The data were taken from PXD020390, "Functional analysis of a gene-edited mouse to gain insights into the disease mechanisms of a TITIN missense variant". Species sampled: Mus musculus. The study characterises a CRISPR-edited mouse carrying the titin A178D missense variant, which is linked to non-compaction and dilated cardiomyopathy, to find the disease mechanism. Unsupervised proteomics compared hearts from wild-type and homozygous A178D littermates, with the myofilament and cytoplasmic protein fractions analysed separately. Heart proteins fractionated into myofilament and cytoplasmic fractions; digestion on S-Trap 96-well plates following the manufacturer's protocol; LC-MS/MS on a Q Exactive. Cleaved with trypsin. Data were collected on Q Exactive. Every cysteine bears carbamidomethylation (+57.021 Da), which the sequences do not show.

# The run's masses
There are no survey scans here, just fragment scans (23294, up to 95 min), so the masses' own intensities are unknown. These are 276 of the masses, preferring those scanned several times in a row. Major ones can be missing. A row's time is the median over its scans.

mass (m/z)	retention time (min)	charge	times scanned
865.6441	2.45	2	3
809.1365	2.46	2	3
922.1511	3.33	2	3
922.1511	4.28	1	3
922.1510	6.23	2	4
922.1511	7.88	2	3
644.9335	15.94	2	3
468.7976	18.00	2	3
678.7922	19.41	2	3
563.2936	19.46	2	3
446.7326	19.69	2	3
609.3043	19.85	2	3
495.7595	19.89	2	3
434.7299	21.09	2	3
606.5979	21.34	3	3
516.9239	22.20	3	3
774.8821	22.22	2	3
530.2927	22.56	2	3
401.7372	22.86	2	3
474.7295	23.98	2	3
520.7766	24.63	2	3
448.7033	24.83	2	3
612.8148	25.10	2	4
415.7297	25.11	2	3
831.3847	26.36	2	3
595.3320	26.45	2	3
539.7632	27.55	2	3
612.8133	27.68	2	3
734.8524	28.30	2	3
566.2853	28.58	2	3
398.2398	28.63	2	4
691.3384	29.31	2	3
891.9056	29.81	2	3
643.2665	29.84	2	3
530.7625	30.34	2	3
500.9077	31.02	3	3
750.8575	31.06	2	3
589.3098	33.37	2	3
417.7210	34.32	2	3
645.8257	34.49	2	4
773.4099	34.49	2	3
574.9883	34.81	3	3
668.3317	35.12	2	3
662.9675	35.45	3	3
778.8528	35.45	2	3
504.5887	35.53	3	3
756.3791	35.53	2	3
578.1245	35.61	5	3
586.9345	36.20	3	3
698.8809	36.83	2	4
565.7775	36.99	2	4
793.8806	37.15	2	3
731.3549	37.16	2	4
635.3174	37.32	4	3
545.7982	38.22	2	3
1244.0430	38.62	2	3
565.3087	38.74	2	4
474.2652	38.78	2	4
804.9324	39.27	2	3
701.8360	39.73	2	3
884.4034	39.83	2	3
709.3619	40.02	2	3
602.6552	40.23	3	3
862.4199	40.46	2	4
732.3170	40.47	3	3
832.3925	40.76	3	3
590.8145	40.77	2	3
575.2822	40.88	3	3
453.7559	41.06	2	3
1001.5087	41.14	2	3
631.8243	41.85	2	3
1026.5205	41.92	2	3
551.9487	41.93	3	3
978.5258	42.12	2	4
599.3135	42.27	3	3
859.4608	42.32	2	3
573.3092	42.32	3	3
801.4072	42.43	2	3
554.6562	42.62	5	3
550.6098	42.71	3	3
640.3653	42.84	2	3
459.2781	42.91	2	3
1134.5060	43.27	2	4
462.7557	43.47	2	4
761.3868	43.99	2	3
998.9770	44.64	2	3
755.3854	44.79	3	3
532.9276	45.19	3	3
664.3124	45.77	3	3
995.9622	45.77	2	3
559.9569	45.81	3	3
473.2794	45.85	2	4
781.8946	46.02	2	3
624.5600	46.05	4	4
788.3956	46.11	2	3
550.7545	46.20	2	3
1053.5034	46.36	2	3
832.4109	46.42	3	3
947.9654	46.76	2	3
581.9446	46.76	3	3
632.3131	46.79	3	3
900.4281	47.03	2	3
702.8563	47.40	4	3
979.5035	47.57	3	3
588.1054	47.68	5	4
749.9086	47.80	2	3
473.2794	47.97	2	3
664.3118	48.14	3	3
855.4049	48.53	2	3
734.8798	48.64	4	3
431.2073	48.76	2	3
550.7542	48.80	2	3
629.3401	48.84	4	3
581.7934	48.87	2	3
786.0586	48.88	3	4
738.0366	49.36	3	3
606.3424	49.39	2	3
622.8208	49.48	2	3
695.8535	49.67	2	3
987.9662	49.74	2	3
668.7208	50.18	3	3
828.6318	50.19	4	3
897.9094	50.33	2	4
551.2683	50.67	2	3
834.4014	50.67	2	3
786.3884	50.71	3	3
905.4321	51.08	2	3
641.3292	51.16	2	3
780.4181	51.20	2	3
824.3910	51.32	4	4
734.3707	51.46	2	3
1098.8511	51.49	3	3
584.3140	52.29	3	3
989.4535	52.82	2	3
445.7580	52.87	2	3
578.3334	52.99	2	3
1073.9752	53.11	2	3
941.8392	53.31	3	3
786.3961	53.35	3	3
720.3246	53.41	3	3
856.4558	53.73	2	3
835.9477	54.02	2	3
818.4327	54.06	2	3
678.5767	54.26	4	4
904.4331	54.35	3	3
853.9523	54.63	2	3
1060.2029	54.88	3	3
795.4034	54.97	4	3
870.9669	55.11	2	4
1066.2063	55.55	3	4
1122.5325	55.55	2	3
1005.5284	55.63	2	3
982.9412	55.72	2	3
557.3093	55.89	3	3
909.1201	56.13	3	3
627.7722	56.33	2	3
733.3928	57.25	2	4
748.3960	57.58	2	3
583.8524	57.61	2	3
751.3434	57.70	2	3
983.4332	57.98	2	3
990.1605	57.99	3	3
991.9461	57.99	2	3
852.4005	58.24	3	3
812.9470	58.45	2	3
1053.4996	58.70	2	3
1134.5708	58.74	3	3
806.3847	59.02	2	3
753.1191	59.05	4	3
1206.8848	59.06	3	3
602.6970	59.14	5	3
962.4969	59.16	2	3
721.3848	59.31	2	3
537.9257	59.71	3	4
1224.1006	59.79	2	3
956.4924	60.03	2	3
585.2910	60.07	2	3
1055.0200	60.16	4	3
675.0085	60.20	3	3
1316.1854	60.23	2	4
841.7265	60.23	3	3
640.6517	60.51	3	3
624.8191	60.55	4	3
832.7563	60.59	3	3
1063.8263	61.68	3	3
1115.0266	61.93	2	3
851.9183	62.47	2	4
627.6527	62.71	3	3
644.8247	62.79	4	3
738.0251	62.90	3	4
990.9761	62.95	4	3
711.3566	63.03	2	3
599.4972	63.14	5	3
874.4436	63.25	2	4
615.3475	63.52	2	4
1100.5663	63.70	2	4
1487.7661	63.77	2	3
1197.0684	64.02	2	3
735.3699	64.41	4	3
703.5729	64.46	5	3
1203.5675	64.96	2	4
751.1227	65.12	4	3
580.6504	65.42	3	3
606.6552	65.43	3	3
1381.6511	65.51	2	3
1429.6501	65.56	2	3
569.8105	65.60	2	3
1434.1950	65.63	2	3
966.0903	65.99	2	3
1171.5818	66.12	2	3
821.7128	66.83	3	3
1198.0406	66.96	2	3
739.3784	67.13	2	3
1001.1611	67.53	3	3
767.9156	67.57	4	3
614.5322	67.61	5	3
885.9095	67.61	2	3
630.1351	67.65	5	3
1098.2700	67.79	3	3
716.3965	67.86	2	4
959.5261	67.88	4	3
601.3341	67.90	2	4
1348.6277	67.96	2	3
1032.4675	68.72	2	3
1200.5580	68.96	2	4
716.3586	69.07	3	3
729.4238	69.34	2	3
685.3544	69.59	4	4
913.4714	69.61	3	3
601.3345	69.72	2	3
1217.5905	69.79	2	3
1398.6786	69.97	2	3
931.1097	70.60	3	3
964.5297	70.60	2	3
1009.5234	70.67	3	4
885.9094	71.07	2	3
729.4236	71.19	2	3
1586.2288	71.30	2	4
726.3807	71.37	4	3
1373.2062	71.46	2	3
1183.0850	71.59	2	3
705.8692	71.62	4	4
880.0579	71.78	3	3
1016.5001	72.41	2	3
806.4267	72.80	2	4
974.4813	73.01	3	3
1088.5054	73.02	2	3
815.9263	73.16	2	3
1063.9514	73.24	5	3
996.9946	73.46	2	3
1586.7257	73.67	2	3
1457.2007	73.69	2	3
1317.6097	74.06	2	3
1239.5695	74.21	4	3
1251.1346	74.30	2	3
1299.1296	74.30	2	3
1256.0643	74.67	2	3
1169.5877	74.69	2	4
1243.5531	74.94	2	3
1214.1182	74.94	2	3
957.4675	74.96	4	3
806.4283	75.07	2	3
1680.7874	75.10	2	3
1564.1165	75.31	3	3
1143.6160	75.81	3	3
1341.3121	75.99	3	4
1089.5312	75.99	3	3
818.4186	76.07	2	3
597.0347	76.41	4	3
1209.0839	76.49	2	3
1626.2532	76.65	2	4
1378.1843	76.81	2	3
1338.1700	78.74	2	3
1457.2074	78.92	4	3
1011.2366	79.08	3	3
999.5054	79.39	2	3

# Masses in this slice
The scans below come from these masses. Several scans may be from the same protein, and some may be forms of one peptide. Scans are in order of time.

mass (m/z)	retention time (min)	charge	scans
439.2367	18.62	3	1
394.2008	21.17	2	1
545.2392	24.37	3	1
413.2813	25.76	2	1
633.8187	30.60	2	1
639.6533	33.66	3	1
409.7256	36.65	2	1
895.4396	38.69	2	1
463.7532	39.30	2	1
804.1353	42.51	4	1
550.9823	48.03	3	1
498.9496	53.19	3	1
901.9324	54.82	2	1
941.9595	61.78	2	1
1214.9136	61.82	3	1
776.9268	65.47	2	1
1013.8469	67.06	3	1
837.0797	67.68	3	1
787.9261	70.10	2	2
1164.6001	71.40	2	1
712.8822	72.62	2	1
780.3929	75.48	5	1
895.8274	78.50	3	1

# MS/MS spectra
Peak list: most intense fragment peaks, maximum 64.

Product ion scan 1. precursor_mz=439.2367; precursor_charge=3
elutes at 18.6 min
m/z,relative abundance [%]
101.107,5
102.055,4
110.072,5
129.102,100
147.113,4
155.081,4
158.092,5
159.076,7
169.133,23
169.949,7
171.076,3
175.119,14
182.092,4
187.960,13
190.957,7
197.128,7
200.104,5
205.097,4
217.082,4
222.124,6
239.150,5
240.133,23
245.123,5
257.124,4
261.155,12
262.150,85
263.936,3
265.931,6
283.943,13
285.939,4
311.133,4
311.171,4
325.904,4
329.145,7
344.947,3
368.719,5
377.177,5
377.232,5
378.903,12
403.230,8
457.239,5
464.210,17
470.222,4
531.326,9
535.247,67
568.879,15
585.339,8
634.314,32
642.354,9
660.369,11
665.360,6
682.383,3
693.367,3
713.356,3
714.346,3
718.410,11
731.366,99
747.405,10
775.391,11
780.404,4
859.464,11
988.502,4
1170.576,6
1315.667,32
Sequence: KQAEKPVASDSR, confident, 99%
From: Ryanodine receptor 2 (Ryr2, E9Q401)
Matched peaks:
101.107  a1+
102.055  Imm-E
158.092  y1-NH3+
159.076  AS internal
169.133  PV-CO internal
175.119  y1+
197.128  PV internal
200.104  QA internal
239.150  b2-H2O+
240.133  b2-NH3+
245.123  y2-NH3+
262.150  y2+
311.133  QAE-H2O internal
311.171  b3-NH3+
329.145  QAE internal
377.177  y3+
457.239  b4+
464.210  y4+
470.222  PVASD internal
535.247  y5+
585.339  b5+
634.314  y6+
665.360  b6-NH3+
682.383  b6+
713.356  y7-H2O+
714.346  y7-NH3+
731.366  y7+
859.464  y8+
988.502  y9+
1170.576  y11-NH3+

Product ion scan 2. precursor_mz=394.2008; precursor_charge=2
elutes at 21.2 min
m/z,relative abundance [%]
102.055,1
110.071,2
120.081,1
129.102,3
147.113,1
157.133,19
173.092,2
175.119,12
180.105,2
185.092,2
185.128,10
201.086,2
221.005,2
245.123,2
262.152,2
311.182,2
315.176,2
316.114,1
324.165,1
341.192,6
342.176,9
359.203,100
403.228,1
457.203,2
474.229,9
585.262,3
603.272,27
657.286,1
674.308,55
Sequence: IAEDPSR, confident, 99%
From: Ryanodine receptor 2 (Ryr2, E9Q401)
Matched peaks:
102.055  Imm-E
157.133  a2+
173.092  AE-CO internal
175.119  y1+
185.092  PS internal
185.128  b2+
201.086  AE internal
245.123  y2-NH3+
262.152  y2+
316.114  AED internal
341.192  y3-H2O+
342.176  y3-NH3+
359.203  y3+
457.203  y4-NH3+
474.229  y4+
585.262  y5-H2O+
603.272  y5+
657.286  y6-NH3+
674.308  y6+

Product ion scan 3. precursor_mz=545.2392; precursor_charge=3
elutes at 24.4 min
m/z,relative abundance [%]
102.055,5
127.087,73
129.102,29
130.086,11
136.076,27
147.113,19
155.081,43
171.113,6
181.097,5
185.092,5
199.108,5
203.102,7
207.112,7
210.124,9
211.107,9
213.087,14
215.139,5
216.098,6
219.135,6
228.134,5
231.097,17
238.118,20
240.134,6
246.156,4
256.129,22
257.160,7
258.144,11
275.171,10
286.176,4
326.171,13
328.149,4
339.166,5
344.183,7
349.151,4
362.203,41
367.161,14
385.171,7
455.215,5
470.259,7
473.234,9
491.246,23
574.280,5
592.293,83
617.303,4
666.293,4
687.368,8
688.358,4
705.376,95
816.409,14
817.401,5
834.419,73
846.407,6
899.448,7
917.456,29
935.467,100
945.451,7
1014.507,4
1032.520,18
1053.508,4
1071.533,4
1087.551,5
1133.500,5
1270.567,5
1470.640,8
Sequence: YAEHSHDKWSMDK, probable, 90%
From: Ryanodine receptor 2 (Ryr2, E9Q401)
Matched peaks:
102.055  Imm-E
129.102  y1-H2O+
130.086  y1-NH3+
136.076  Imm-Y
147.113  y1+
207.112  a2+
455.215  y7++
666.293  y5+
1133.500  y9+
1270.567  y10+
1470.640  y12+
Probably mixed in: GPTELTESQK/2 at m/z 545.27, with b2+ 155.081, b3+ 256.129, y2+ 275.171, y3+ 362.203, b4+ 385.171, y4+ 491.246, y5+ 592.293, y6+ 705.376, y7+ 834.419, y8+ 935.467, y9+ 1032.520

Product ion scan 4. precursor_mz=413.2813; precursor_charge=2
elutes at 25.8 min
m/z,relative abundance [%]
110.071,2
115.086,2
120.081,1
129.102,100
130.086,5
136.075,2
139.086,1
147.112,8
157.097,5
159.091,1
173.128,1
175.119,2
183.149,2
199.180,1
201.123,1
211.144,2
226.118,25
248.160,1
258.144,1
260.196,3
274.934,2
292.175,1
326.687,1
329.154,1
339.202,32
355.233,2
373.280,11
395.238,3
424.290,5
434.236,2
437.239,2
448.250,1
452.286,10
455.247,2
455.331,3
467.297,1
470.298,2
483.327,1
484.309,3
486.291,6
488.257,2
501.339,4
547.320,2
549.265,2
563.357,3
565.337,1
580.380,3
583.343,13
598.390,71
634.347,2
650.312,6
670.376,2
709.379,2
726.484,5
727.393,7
Sequence: VKPQLLK, confident, 99%
From: Ryanodine receptor 2 (Ryr2, E9Q401)
Matched peaks:
129.102  y1-H2O+
130.086  y1-NH3+
147.112  y1+
211.144  b2-NH3+
260.196  y2+
339.202  PQL internal
355.233  y6-NH3++
373.280  y3+
452.286  PQLL internal
467.297  KPQL internal
483.327  y4-H2O+
484.309  y4-NH3+
501.339  y4+
598.390  y5+
726.484  y6+
Probably mixed in: VGSPPLEK/2 at m/z 413.74, with b2+ 157.097, y4+ 486.291, y5+ 583.343, y6+ 670.376, y7+ 727.393

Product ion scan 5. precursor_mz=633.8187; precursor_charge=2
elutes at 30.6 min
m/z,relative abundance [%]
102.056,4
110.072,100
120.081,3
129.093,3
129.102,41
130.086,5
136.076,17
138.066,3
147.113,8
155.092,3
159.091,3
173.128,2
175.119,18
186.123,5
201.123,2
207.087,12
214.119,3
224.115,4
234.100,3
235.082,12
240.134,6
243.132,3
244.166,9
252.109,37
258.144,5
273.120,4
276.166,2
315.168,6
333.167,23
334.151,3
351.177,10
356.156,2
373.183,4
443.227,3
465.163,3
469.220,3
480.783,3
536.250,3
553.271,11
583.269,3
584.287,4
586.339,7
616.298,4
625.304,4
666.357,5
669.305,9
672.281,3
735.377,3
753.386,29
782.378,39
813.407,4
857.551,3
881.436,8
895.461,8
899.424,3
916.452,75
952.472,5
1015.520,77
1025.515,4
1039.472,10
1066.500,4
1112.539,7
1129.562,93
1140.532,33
Sequence: HNVYSIYNTR, probable, 90%
From: Ryanodine receptor 2 (Ryr2, E9Q401)
Matched peaks:
110.072  Imm-H
136.076  Imm-Y
173.128  SI-CO internal
175.119  y1+
186.123  NV-CO internal
201.123  SI internal
214.119  NV internal
224.115  a2+
234.100  b2-H2O+
235.082  b2-NH3+
252.109  b2+
276.166  y2+
333.167  b3-H2O+
334.151  b3-NH3+
351.177  b3+
373.183  y3-NH3+
536.250  y4-NH3+
553.271  y4+
625.304  p-NH3++
666.357  y5+
735.377  y6-H2O+
753.386  y6+
899.424  y7-NH3+
916.452  y7+
1015.520  y8+
1112.539  y9-NH3+
1129.562  y9+

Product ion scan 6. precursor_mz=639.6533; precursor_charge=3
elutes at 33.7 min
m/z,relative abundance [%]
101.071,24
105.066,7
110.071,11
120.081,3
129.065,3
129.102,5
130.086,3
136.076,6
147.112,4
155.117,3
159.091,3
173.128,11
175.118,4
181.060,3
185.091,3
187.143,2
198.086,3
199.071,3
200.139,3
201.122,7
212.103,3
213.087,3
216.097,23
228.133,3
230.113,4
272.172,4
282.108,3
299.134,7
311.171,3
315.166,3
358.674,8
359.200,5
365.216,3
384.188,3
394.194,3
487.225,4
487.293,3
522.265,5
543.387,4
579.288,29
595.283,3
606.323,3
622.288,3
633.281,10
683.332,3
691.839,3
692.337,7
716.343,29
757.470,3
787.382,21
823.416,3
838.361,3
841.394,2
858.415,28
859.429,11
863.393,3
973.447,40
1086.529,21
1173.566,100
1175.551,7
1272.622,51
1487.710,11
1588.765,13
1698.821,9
Sequence: ISQTSQVSIDAAHGYSPR, confident, 99%
From: Ryanodine receptor 2 (Ryr2, E9Q401)
Matched peaks:
101.071  Imm-Q
110.071  Imm-H
136.076  Imm-Y
173.128  a2+
175.118  y1+
185.091  SP internal
198.086  SQ-H2O internal
200.139  QV-CO internal
201.122  b2+
212.103  QT-H2O internal
216.097  SQ internal
228.133  QV internal
230.113  QT internal
272.172  y2+
311.171  b3-H2O+
315.166  SQV internal
358.674  y6++
359.200  y3+
394.194  y7++
487.225  y9++
522.265  y4+
579.288  y5+
691.839  y13-H2O++
692.337  y13-NH3++
716.343  y6+
787.382  y7+
841.394  y8-NH3+
858.415  y8+
863.393  b17-NH3++
973.447  y9+
1086.529  y10+
1173.566  y11+
1272.622  y12+
1487.710  y14+
1588.765  y15+
1698.821  y16-H2O+

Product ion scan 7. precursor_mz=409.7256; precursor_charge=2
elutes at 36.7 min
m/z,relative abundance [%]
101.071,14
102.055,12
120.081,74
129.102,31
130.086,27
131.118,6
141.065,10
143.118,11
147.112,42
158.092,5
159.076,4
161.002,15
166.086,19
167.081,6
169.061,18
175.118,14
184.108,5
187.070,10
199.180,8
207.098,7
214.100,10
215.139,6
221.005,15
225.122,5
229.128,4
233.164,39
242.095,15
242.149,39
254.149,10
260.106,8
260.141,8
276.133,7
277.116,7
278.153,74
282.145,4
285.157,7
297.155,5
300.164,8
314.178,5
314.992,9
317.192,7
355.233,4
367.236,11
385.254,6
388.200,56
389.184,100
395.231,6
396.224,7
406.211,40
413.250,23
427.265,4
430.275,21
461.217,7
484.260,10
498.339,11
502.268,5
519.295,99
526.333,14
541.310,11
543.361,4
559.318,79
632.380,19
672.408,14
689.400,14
Sequence: EGLLQMK, confident, 99%
From: Ryanodine receptor 2 (Ryr2, E9Q401) (or a close relative)
Matched peaks:
101.071  Imm-Q
102.055  a1+
129.102  y1-H2O+
130.086  y1-NH3+
147.112  y1+
159.076  a2+
169.061  b2-H2O+
187.070  b2+
260.141  y2-H2O+
278.153  y2+
282.145  b3-H2O+
355.233  LLQ internal
388.200  y3-H2O+
389.184  y3-NH3+
395.231  b4-H2O+
406.211  y3+
502.268  y4-NH3+
519.295  y4+
632.380  y5+
689.400  y6+

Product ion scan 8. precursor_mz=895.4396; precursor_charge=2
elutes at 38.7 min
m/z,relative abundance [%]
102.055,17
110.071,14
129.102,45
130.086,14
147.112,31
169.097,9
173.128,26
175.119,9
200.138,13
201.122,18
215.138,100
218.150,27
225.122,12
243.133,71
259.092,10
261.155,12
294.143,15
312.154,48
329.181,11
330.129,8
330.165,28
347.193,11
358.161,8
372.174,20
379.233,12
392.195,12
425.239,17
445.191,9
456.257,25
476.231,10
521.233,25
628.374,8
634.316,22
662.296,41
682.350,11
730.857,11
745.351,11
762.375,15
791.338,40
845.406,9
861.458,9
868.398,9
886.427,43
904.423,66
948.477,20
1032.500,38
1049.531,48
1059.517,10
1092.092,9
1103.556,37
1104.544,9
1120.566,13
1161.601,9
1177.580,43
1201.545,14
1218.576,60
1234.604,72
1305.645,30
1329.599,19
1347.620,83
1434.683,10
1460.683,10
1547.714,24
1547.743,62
Sequence: EISIEDAKLEGEEEAK, confident, 99%
From: Ryanodine receptor 2 (Ryr2, E9Q401)
Matched peaks:
102.055  a1+
129.102  y1-H2O+
130.086  y1-NH3+
147.112  y1+
200.138  y2-H2O+
201.122  y2-NH3+
215.138  a2+
218.150  y2+
225.122  b2-H2O+
243.133  b2+
259.092  EE internal
312.154  b3-H2O+
329.181  y3-H2O+
330.129  EEA internal
330.165  b3+
347.193  y3+
358.161  IED internal
425.239  b4-H2O+
445.191  SIED internal
476.231  y4+
662.296  y6+
730.857  y13++
791.338  y7+
886.427  p-H2O++
904.423  y8+
1103.556  y10+
1201.545  y11-NH3+
1218.576  y11+
1329.599  y12-H2O+
1347.620  y12+
1547.743  y14+

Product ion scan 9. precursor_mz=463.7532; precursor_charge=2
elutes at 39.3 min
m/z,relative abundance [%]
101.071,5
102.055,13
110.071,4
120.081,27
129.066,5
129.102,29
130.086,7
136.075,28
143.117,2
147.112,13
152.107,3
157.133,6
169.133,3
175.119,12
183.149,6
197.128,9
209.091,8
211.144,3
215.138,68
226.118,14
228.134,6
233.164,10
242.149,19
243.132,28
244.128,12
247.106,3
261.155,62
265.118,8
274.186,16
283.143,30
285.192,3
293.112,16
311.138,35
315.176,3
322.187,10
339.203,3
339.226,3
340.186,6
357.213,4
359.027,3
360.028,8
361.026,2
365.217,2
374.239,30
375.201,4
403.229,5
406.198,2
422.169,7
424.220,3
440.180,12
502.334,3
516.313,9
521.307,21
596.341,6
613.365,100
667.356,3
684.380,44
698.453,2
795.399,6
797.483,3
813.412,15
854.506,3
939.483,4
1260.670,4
Sequence: LEYFINK, confident, 99%
From: Ryanodine receptor 2 (Ryr2, E9Q401)
Matched peaks:
102.055  Imm-E
120.081  Imm-F
129.102  y1-H2O+
130.086  y1-NH3+
136.075  Imm-Y
147.112  y1+
215.138  a2+
228.134  IN internal
243.132  b2+
244.128  y2-NH3+
261.155  y2+
265.118  EY-CO internal
283.143  YF-CO internal
293.112  EY internal
311.138  YF internal
357.213  y3-NH3+
374.239  y3+
375.201  FIN internal
406.198  b3+
422.169  EYF-H2O internal
424.220  YFI internal
440.180  EYF internal
521.307  y4+
795.399  y6-H2O+
813.412  y6+

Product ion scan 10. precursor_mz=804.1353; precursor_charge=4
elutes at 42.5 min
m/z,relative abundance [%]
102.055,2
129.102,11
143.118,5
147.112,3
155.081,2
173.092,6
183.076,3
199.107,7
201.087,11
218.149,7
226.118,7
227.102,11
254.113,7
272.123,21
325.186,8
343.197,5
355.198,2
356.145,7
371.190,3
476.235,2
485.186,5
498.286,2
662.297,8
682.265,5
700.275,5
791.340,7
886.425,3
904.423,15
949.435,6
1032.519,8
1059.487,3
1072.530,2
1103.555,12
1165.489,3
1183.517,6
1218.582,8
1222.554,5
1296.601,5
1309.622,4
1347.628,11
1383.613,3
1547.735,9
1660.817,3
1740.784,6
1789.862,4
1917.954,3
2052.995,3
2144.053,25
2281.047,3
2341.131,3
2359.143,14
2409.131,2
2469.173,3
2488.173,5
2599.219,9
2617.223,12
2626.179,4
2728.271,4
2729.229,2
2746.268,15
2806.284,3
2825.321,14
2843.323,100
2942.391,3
Against scan 8, this peptide measures about 1423.65 Da heavier. Shared peaks include scan 8's y4+, y6+, y7+, y8+, y10+, y11+, y12+ and y14+.
Sequence: EAAVPEEEGGTPEKEISIEDAKLEGEEEAK, confident, 99%
From: Ryanodine receptor 2 (Ryr2, E9Q401)
Matched peaks:
102.055  a1+
129.102  y1-H2O+
147.112  y1+
173.092  a2+
183.076  b2-H2O+
199.107  TP internal
201.087  b2+
218.149  y2+
227.102  PE internal
254.113  b3-H2O+
272.123  b3+
343.197  a4+
355.198  PEK internal
356.145  PEE internal
371.190  b4+
476.235  y4+
485.186  PEEE internal
662.297  y6+
791.340  y7+
904.423  y8+
1032.519  y9+
1072.530  y19++
1103.555  y10+
1218.582  y11+
1296.601  b25-NH3++
1347.628  y12+
1547.735  y14+
1660.817  y15+
1789.862  y16+
1917.954  y17+
2144.053  y19+
2341.131  y22-H2O+
2359.143  y22+
2488.173  y23+
2599.219  y24-H2O+
2617.223  y24+
2728.271  y25-H2O+
2729.229  y25-NH3+
2746.268  y25+
2825.321  y26-H2O+
2843.323  y26+
2942.391  y27+

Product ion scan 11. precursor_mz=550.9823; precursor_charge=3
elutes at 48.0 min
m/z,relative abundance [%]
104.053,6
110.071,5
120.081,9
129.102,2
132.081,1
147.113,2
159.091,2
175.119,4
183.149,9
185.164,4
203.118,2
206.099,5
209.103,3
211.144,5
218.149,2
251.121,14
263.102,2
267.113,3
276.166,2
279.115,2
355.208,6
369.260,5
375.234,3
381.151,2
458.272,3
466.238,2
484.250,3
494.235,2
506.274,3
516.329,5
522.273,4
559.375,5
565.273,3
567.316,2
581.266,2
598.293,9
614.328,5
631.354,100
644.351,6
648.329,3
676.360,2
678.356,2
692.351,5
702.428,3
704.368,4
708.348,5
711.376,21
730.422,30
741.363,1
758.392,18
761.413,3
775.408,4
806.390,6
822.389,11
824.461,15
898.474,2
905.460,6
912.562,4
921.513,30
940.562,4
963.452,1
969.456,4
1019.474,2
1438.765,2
Sequence: RLVFDVPLLNEHAK, confident, 99%
From: Ryanodine receptor 2 (Ryr2, E9Q401)
Matched peaks:
110.071  Imm-H
120.081  Imm-F
129.102  y1-H2O+
147.113  y1+
183.149  PL-CO internal
209.103  HA internal
211.144  PL internal
218.149  y2+
263.102  FD internal
355.208  y3+
369.260  b3+
381.151  NEH internal
466.238  y4-H2O+
484.250  y4+
494.235  LNEH internal
516.329  b4+
567.316  PLLNE internal
581.266  y5-NH3+
598.293  y5+
614.328  b5-NH3+
631.354  b5+
702.428  a6+
704.368  PLLNEH internal
711.376  y6+
730.422  b6+
824.461  y7+
912.562  a8+
921.513  y8+
940.562  b8+
Probably mixed in: MFNWM(+15.99)VTR/2 at m/z 550.75, with y1+ 175.119, y2+ 276.166, b2+ 279.115, y3+ 375.234, y4+ 522.273, y5+ 708.348, y6+ 822.389, y7+ 969.456

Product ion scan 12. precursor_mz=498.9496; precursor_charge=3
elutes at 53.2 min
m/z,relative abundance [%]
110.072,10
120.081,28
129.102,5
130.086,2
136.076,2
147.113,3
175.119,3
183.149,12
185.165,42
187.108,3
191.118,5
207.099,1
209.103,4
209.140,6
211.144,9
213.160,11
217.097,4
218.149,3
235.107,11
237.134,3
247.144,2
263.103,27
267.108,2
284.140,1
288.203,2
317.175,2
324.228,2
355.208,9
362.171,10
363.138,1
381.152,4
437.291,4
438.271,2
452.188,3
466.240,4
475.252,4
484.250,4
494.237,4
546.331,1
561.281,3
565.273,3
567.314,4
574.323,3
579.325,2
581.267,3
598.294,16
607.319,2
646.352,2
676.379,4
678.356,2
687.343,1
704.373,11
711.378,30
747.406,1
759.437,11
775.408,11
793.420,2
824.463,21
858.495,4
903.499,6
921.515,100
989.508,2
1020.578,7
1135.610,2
Relative to scan 11, this peptide measures about 156.10 Da lighter. The peaks in common include that scan's y1+, y2+, y3+, y4+, y5+, y6+, y7+ and y8+. Shifted by that mass: scan 11's b3+ to 213.160 (b2+ here), b5+ to 475.252 (b4+ here), b6+ to 574.323 (b5+ here).
Sequence: LVFDVPLLNEHAK, confident, 99%
From: Ryanodine receptor 2 (Ryr2, E9Q401)
Matched peaks:
110.072  Imm-H
120.081  Imm-F
129.102  y1-H2O+
130.086  y1-NH3+
147.113  y1+
183.149  PL-CO internal
185.165  a2+
209.103  HA internal
211.144  PL internal
213.160  b2+
218.149  y2+
235.107  FD-CO internal
247.144  VF internal
263.103  FD internal
267.108  EH internal
324.228  PLL internal
355.208  y3+
362.171  VFD internal
363.138  NEH-H2O internal
381.152  NEH internal
438.271  PLLN internal
452.188  NEHA internal
466.240  y4-H2O+
475.252  b4+
484.250  y4+
494.237  LNEH internal
546.331  a5+
567.314  PLLNE internal
574.323  b5+
581.267  y5-NH3+
598.294  y5+
704.373  PLLNEH internal
711.378  y6+
824.463  y7+
903.499  y8-H2O+
921.515  y8+
1020.578  y9+
1135.610  y10+

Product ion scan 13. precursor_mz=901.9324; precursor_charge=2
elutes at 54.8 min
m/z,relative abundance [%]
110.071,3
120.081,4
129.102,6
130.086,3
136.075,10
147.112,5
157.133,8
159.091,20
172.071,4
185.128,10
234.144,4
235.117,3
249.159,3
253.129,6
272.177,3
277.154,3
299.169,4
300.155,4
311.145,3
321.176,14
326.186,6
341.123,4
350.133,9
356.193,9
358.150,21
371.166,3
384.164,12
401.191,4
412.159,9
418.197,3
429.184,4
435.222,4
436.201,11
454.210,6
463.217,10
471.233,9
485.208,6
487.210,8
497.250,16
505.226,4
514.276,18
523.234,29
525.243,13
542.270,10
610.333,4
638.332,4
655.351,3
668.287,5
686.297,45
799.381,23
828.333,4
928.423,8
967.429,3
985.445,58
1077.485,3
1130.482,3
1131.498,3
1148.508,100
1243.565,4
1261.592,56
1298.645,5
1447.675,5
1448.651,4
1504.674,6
Sequence: LANGWIYGEIYSDSSK, confident, 99%
From: Ryanodine receptor 2 (Ryr2, E9Q401)
Matched peaks:
129.102  y1-H2O+
130.086  y1-NH3+
136.075  Imm-Y
147.112  y1+
157.133  a2+
159.091  Imm-W
172.071  NG internal
185.128  b2+
234.144  y2+
249.159  IY-CO internal
277.154  IY internal
299.169  b3+
300.155  GEI internal
321.176  y3+
350.133  YGE internal
356.193  b4+
358.150  NGW internal
418.197  y4-H2O+
429.184  ANGW internal
436.201  y4+
463.217  IYGE internal
471.233  NGWI internal
505.226  y5-H2O+
514.276  a5+
523.234  y5+
525.243  b5-NH3+
542.270  b5+
638.332  b6-NH3+
655.351  b6+
668.287  y6-H2O+
686.297  y6+
799.381  y7+
928.423  y8+
967.429  y9-H2O+
985.445  y9+
1148.508  y10+
1261.592  y11+
1447.675  y12+

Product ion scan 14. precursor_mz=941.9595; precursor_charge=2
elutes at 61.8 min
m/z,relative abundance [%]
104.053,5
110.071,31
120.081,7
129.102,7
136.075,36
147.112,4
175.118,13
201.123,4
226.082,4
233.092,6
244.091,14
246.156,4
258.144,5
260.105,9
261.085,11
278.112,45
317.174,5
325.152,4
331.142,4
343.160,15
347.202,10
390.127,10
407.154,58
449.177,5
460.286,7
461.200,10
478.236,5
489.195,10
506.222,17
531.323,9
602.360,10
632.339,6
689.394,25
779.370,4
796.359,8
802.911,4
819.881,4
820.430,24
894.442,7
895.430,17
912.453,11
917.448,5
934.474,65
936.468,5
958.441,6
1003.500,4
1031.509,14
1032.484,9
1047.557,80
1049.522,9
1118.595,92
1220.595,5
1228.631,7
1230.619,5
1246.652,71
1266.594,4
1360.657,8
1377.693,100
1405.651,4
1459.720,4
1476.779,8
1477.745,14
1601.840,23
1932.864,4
Sequence: YNEVMQALNMSAALTAR, confident, 99%
From: Ryanodine receptor 2 (Ryr2, E9Q401)
Matched peaks:
104.053  Imm-M
136.075  Imm-Y
175.118  y1+
226.082  NE-H2O internal
244.091  NE internal
246.156  y2+
260.105  b2-H2O+
261.085  b2-NH3+
278.112  b2+
325.152  NEV-H2O internal
331.142  MQA internal
343.160  NEV internal
347.202  y3+
390.127  b3-NH3+
407.154  b3+
460.286  y4+
489.195  b4-NH3+
506.222  b4+
531.323  y5+
602.360  y6+
689.394  y7+
820.430  y8+
917.448  y9-NH3+
934.474  y9+
1047.557  y10+
1118.595  y11+
1228.631  y12-H2O+
1246.652  y12+
1360.657  y13-NH3+
1377.693  y13+

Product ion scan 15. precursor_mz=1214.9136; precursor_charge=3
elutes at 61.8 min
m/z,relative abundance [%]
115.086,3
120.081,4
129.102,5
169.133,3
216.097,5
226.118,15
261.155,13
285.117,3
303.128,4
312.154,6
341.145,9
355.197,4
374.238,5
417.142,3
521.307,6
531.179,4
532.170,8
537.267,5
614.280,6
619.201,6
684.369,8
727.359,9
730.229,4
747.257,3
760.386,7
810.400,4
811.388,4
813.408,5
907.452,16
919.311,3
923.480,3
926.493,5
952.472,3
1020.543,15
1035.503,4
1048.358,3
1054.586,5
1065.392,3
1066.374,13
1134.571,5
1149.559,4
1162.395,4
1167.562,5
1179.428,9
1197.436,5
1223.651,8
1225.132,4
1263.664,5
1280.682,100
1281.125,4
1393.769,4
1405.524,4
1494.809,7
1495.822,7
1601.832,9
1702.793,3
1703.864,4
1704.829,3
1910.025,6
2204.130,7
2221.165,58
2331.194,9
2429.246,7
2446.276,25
Relative to scan 9, the neutral mass is about 2716.23 Da heavier. Recurring here: scan 9's y2+, y3+, y4+ and y6+.
Sequence: QSSMDSEGNFNPQPVDTSNITIPEKLEYFINK, probable, 90%
From: Ryanodine receptor 2 (Ryr2, E9Q401)
Matched peaks:
120.081  Imm-F
129.102  y1-H2O+
216.097  b2+
226.118  PQ internal
261.155  y2+
285.117  b3-H2O+
303.128  b3+
312.154  PVD internal
355.197  PEK internal
374.238  y3+
417.142  b4-NH3+
521.307  y4+
531.179  b5-H2O+
532.170  b5-NH3+
537.267  PQPVD internal
619.201  b6-NH3+
684.369  y5+
747.257  b7-H2O+
760.386  PEKLEY internal
813.408  y6+
919.311  b9-NH3+
926.493  y7+
1054.586  y8+
1065.392  b10-H2O+
1066.374  b10-NH3+
1179.428  b11-H2O+
1197.436  b11+
1223.651  y21++
1263.664  y10-NH3+
1280.682  y10+
1393.769  y11+
1405.524  b13-NH3+
1494.809  y12+
1495.822  y12+ isotope
1910.025  y16+
2204.130  y19-NH3+
2221.165  y19+
2331.194  y20-H2O+
2429.246  y21-NH3+
2446.276  y21+

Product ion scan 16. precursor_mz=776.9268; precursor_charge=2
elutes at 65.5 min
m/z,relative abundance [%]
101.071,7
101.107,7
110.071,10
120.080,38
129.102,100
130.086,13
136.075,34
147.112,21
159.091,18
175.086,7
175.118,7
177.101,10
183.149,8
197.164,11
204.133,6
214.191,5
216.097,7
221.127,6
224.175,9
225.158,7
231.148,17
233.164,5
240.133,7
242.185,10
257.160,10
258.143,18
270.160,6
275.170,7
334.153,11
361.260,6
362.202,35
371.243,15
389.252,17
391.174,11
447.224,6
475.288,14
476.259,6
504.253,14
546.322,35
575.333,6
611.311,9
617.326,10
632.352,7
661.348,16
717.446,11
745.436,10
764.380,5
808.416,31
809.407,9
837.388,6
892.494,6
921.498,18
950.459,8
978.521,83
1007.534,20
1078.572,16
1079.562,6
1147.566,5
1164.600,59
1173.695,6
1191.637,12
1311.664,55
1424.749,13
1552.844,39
Sequence: KLFWGIFDALSQK, confident, 99%
From: Ryanodine receptor 2 (Ryr2, E9Q401)
Matched peaks:
101.071  Imm-Q
101.107  a1+
120.080  Imm-F
129.102  y1-H2O+
130.086  y1-NH3+
147.112  y1+
159.091  Imm-W
214.191  a2+
216.097  SQ internal
224.175  b2-H2O+
225.158  b2-NH3+
242.185  b2+
257.160  y2-H2O+
258.143  y2-NH3+
275.170  y2+
334.153  FW internal
361.260  a3+
362.202  y3+
371.243  b3-H2O+
389.252  b3+
391.174  FWG internal
447.224  IFDA internal
475.288  y4+
546.322  y5+
575.333  b4+
632.352  b5+
661.348  y6+
717.446  a6+
745.436  b6+
808.416  y7+
921.498  y8+
978.521  y9+
1007.534  b8+
1078.572  b9+
1147.566  y10-NH3+
1164.600  y10+
1311.664  y11+
1424.749  y12+
1552.844  p+

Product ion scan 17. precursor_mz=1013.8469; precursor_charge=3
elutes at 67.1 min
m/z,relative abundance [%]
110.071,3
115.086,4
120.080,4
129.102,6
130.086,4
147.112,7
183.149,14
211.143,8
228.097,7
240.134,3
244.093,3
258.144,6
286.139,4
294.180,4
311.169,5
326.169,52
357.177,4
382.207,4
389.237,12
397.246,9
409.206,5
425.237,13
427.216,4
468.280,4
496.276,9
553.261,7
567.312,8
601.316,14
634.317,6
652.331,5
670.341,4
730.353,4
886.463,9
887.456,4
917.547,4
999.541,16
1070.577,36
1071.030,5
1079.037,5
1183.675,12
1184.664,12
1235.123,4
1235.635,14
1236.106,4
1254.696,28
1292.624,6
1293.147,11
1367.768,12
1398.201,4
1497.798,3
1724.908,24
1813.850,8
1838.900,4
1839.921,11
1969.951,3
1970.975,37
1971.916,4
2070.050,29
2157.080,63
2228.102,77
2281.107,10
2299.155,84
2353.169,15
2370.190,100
Sequence: GSTPLDVAAASVMDNNELALALREPDLEK, confident, 99%
From: Ryanodine receptor 2 (Ryr2, E9Q401)
Matched peaks:
129.102  y1-H2O+
130.086  y1-NH3+
147.112  y1+
183.149  PL-CO internal
211.143  PL internal
228.097  b3-H2O+
244.093  NE internal
258.144  y2-H2O+
286.139  STP internal
326.169  PLD internal
357.177  y6-NH3++
389.237  y3+
425.237  PLDV internal
427.216  TPLD internal
496.276  PLDVA internal
553.261  b6-H2O+
567.312  PLDVAA internal
601.316  y5+
652.331  b7-H2O+
670.341  b7+
730.353  y6+
886.463  y7+
999.541  y8+
1070.577  y9+
1079.037  y19++
1183.675  y10+
1235.123  y23++
1254.696  y11+
1292.624  y24++
1367.768  y12+
1724.908  y15+
1839.921  y16+
1969.951  b20+
1970.975  y17+
2070.050  y18+
2157.080  y19+
2228.102  y20+
2281.107  y21-H2O+
2299.155  y21+
2353.169  y22-NH3+
2370.190  y22+

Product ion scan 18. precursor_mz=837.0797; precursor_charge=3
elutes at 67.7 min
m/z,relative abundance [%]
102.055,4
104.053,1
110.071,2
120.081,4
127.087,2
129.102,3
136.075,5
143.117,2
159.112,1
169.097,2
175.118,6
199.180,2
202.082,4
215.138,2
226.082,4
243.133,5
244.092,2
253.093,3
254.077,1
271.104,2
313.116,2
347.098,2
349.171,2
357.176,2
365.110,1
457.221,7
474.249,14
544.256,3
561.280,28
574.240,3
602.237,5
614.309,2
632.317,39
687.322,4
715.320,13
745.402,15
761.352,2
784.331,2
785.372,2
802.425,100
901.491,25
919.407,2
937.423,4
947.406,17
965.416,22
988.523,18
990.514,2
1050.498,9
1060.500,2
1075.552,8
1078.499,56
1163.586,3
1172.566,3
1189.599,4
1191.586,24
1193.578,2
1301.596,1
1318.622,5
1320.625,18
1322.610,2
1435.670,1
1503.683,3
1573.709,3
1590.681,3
Sequence: AMFDHLSYLLENSSVGLASPAMR, confident, 99%
From: Ryanodine receptor 2 (Ryr2, E9Q401)
Matched peaks:
102.055  Imm-E
104.053  Imm-M
110.071  Imm-H
120.081  Imm-F
136.075  Imm-Y
169.097  PA internal
175.118  y1+
202.082  NS internal
215.138  LE-CO internal
226.082  EN-H2O internal
243.133  LE internal
244.092  EN internal
253.093  DH internal
357.176  LEN internal
457.221  y4-NH3+
474.249  y4+
544.256  y5-NH3+
561.280  y5+
574.240  a5+
602.237  b5+
614.309  y6-H2O+
632.317  y6+
687.322  a6+
715.320  b6+
745.402  y7+
761.352  b13++
802.425  y8+
901.491  y9+
937.423  a8+
947.406  b8-H2O+
965.416  b8+
988.523  y10+
1060.500  b9-H2O+
1075.552  y11+
1078.499  b9+
1163.586  a10+
1172.566  y12-NH3+
1189.599  y12+
1191.586  b10+
1320.625  b11+
1503.683  b13-H2O+

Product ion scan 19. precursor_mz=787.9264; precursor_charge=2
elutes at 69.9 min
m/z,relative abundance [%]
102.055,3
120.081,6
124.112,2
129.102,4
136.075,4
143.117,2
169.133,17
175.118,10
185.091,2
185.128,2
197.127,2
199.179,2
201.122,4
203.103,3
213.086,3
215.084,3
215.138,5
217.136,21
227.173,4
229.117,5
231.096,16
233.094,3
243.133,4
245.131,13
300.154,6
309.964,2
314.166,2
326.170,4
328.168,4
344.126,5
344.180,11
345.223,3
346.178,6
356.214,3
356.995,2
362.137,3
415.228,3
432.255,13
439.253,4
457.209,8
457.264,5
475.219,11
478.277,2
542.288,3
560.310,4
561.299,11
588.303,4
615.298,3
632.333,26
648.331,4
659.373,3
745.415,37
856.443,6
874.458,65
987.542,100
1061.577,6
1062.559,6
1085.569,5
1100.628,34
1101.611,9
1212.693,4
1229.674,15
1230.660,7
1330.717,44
Sequence: LMTEIIELAESGIR, confident, 99%
From: Ryanodine receptor 2 (Ryr2, E9Q401)
Matched peaks:
102.055  Imm-E
175.118  y1+
185.128  LA internal
199.179  II-CO internal
203.103  TE-CO internal
213.086  TE-H2O internal
215.084  MT-H2O internal
215.138  EI-CO internal
217.136  a2+
227.173  II internal
231.096  TE internal
233.094  MT internal
243.133  EI internal
245.131  b2+
326.170  TEI-H2O internal
328.168  b3-H2O+
344.126  MTE-H2O internal
344.180  TEI internal
345.223  y3+
346.178  b3+
356.214  EII internal
362.137  MTE internal
415.228  y4-NH3+
432.255  y4+
457.209  b4-H2O+
457.264  TEII internal
475.219  b4+
560.310  a5+
561.299  y5+
588.303  b5+
632.333  y6+
745.415  y7+
856.443  y8-H2O+
874.458  y8+
987.542  y9+
1100.628  y10+
1229.674  y11+
1330.717  y12+

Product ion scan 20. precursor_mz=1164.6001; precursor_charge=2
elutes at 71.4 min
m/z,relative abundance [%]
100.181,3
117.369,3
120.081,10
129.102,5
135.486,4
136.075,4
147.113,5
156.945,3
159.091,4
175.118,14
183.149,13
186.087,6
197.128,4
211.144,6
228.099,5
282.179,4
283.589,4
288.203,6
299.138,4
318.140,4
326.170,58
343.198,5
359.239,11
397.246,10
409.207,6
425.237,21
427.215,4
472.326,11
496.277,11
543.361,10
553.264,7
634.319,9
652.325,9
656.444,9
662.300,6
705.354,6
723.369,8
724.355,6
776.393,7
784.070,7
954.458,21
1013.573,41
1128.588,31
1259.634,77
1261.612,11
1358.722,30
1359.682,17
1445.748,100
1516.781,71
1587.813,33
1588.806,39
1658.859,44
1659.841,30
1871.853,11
Relative to scan 17, the neutral mass is about 711.33 Da lighter. Moved by the same mass: scan 17's y8+ to 288.203 (y2+ here), y9+ to 359.239 (y3+ here), y11+ to 543.361 (y5+ here), y12+ to 656.444 (y6+ here), y15+ to 1013.573 (y9+ here).
Sequence: GSTPLDVAAASVMDNNELALALR, confident, 99%
From: Ryanodine receptor 2 (Ryr2, E9Q401)
Matched peaks:
175.118  y1+
183.149  PL-CO internal
211.144  PL internal
228.099  b3-H2O+
288.203  y2+
326.170  PLD internal
359.239  y3+
425.237  PLDV internal
472.326  y4+
496.277  PLDVA internal
543.361  y5+
553.264  b6-H2O+
652.325  b7-H2O+
656.444  y6+
723.369  y13++
1013.573  y9+
1128.588  y10+
1259.634  y11+
1358.722  y12+
1445.748  y13+
1516.781  y14+
1587.813  y15+
1588.806  y15+ isotope
1658.859  y16+

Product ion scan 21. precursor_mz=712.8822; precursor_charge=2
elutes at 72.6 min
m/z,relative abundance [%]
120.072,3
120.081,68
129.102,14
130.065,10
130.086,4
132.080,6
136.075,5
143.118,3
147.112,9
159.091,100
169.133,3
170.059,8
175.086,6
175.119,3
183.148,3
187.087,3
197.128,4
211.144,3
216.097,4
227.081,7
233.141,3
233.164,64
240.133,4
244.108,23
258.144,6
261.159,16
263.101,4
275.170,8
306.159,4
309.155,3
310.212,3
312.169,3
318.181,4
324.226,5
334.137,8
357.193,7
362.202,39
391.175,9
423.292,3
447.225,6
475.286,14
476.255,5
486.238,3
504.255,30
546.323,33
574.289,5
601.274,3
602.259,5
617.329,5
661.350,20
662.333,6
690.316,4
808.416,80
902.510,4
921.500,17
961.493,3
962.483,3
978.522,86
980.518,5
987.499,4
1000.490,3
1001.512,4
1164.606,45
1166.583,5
Compared with scan 16, this peptide measures about 128.09 Da lighter. Shared peaks include scan 16's y3+, y4+, y5+, y6+, y7+, y8+, y9+ and y10+. Moved by the same mass: scan 16's b3+ to 261.159 (b2+ here), b5+ to 504.255 (b4+ here).
Sequence: LFWGIFDALSQK, confident, 99%
From: Ryanodine receptor 2 (Ryr2, E9Q401)
Matched peaks:
120.081  Imm-F
129.102  y1-H2O+
130.086  y1-NH3+
147.112  y1+
159.091  Imm-W
216.097  SQ internal
233.164  a2+
244.108  WG internal
258.144  y2-NH3+
261.159  b2+
263.101  FD internal
275.170  y2+
318.181  GIF internal
334.137  FDA internal
357.193  WGI internal
362.202  y3+
391.175  FWG internal
447.225  IFDA internal
475.286  y4+
504.255  b4+
546.323  y5+
574.289  y10-NH3++
661.350  y6+
808.416  y7+
921.500  y8+
961.493  y9-NH3+
978.522  y9+
1164.606  y10+

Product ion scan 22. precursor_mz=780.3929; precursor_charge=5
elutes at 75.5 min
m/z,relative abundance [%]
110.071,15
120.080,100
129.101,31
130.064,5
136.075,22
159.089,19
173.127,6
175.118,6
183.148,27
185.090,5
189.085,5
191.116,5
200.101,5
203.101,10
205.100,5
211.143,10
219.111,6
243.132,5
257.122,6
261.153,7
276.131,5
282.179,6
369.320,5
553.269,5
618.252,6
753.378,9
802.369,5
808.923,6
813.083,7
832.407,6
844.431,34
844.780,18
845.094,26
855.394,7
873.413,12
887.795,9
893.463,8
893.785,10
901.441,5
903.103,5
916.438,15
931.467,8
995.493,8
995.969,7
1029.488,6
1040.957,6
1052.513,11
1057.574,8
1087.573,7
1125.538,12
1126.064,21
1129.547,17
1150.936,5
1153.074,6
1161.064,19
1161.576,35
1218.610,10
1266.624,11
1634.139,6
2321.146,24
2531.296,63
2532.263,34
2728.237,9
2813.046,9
Sequence: unidentified

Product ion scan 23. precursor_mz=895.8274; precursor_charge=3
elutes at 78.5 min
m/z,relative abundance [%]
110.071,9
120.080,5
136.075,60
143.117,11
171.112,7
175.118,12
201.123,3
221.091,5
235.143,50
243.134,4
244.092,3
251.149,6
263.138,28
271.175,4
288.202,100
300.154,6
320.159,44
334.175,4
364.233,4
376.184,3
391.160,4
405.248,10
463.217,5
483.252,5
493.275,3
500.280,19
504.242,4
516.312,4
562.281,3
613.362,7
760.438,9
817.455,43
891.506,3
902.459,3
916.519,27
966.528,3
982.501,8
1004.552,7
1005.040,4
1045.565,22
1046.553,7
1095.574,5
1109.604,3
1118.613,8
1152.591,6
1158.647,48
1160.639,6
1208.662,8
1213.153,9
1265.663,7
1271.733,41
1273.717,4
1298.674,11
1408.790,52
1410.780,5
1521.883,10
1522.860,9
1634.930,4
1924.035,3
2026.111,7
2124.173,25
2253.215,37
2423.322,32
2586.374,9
Sequence: VYGIEVQDFLLHLLEVGFLPDLR, confident, 99%
From: Ryanodine receptor 2 (Ryr2, E9Q401)
Matched peaks:
110.071  Imm-H
120.080  Imm-F
136.075  Imm-Y
143.117  GI-CO internal
171.112  GI internal
175.118  y1+
221.091  YG internal
235.143  a2+
243.134  IE internal
244.092  QD internal
251.149  LH internal
263.138  b2+
271.175  y2-NH3+
288.202  y2+
300.154  GIE internal
320.159  b3+
334.175  YGI internal
364.233  LLH internal
376.184  DFL internal
391.160  QDF internal
463.217  YGIE internal
483.252  y4-NH3+
493.275  HLLE internal
500.280  y4+
504.242  QDFL internal
562.281  b5+
613.362  y5+
760.438  y6+
817.455  y7+
891.506  y15++
916.519  y8+
1004.552  y17-NH3++
1045.565  y9+
1158.647  y10+
1271.733  y11+
1408.790  y12+
1521.883  y13+
2124.173  y18+
2253.215  y19+
2423.322  y21+
2586.374  y22+

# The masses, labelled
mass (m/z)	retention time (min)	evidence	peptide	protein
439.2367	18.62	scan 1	KQAEKPVASDSR	Ryr2
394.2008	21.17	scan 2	IAEDPSR	Ryr2
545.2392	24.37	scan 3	YAEHSHDKWSMDK	Ryr2
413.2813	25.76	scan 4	VKPQLLK	Ryr2
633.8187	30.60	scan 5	HNVYSIYNTR	Ryr2
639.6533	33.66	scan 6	ISQTSQVSIDAAHGYSPR	Ryr2
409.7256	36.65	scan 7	EGLLQMK	Ryr2 (or a close relative)
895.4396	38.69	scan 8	EISIEDAKLEGEEEAK	Ryr2
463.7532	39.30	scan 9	LEYFINK	Ryr2
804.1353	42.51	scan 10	EAAVPEEEGGTPEKEISIEDAKLEGEEEAK	Ryr2
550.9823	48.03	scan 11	RLVFDVPLLNEHAK	Ryr2
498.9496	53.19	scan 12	LVFDVPLLNEHAK	Ryr2
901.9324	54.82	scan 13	LANGWIYGEIYSDSSK	Ryr2
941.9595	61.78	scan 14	YNEVMQALNMSAALTAR	Ryr2
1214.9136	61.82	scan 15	QSSMDSEGNFNPQPVDTSNITIPEKLEYFINK	Ryr2
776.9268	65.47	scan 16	KLFWGIFDALSQK	Ryr2
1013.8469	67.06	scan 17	GSTPLDVAAASVMDNNELALALREPDLEK	Ryr2
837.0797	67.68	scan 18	AMFDHLSYLLENSSVGLASPAMR	Ryr2
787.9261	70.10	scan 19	LMTEIIELAESGIR	Ryr2
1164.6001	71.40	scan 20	GSTPLDVAAASVMDNNELALALR	Ryr2
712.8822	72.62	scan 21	LFWGIFDALSQK	Ryr2
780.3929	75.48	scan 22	unknown	-
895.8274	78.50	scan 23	VYGIEVQDFLLHLLEVGFLPDLR	Ryr2

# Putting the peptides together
- Scans 1, 2, 3, 4, 5, 6, 7, 8, 9, 10, 11, 12, 13, 14, 15, 16, 17, 18, 19, 20, 21 and 23: 22 peptides of Ryanodine receptor 2 (Ryr2, E9Q401). These scans cover residues 1854-1883, 1890-1896, 1943-1959, 2041-2052, 2212-2263, 2352-2358, 2474-2496, 2590-2603, 2642-2654, 2691-2751, 2806-2823, 3177-3186, 3213-3226 and 3309-3315 of its 4966 residues. 1 of the peptides could also come from a close relative.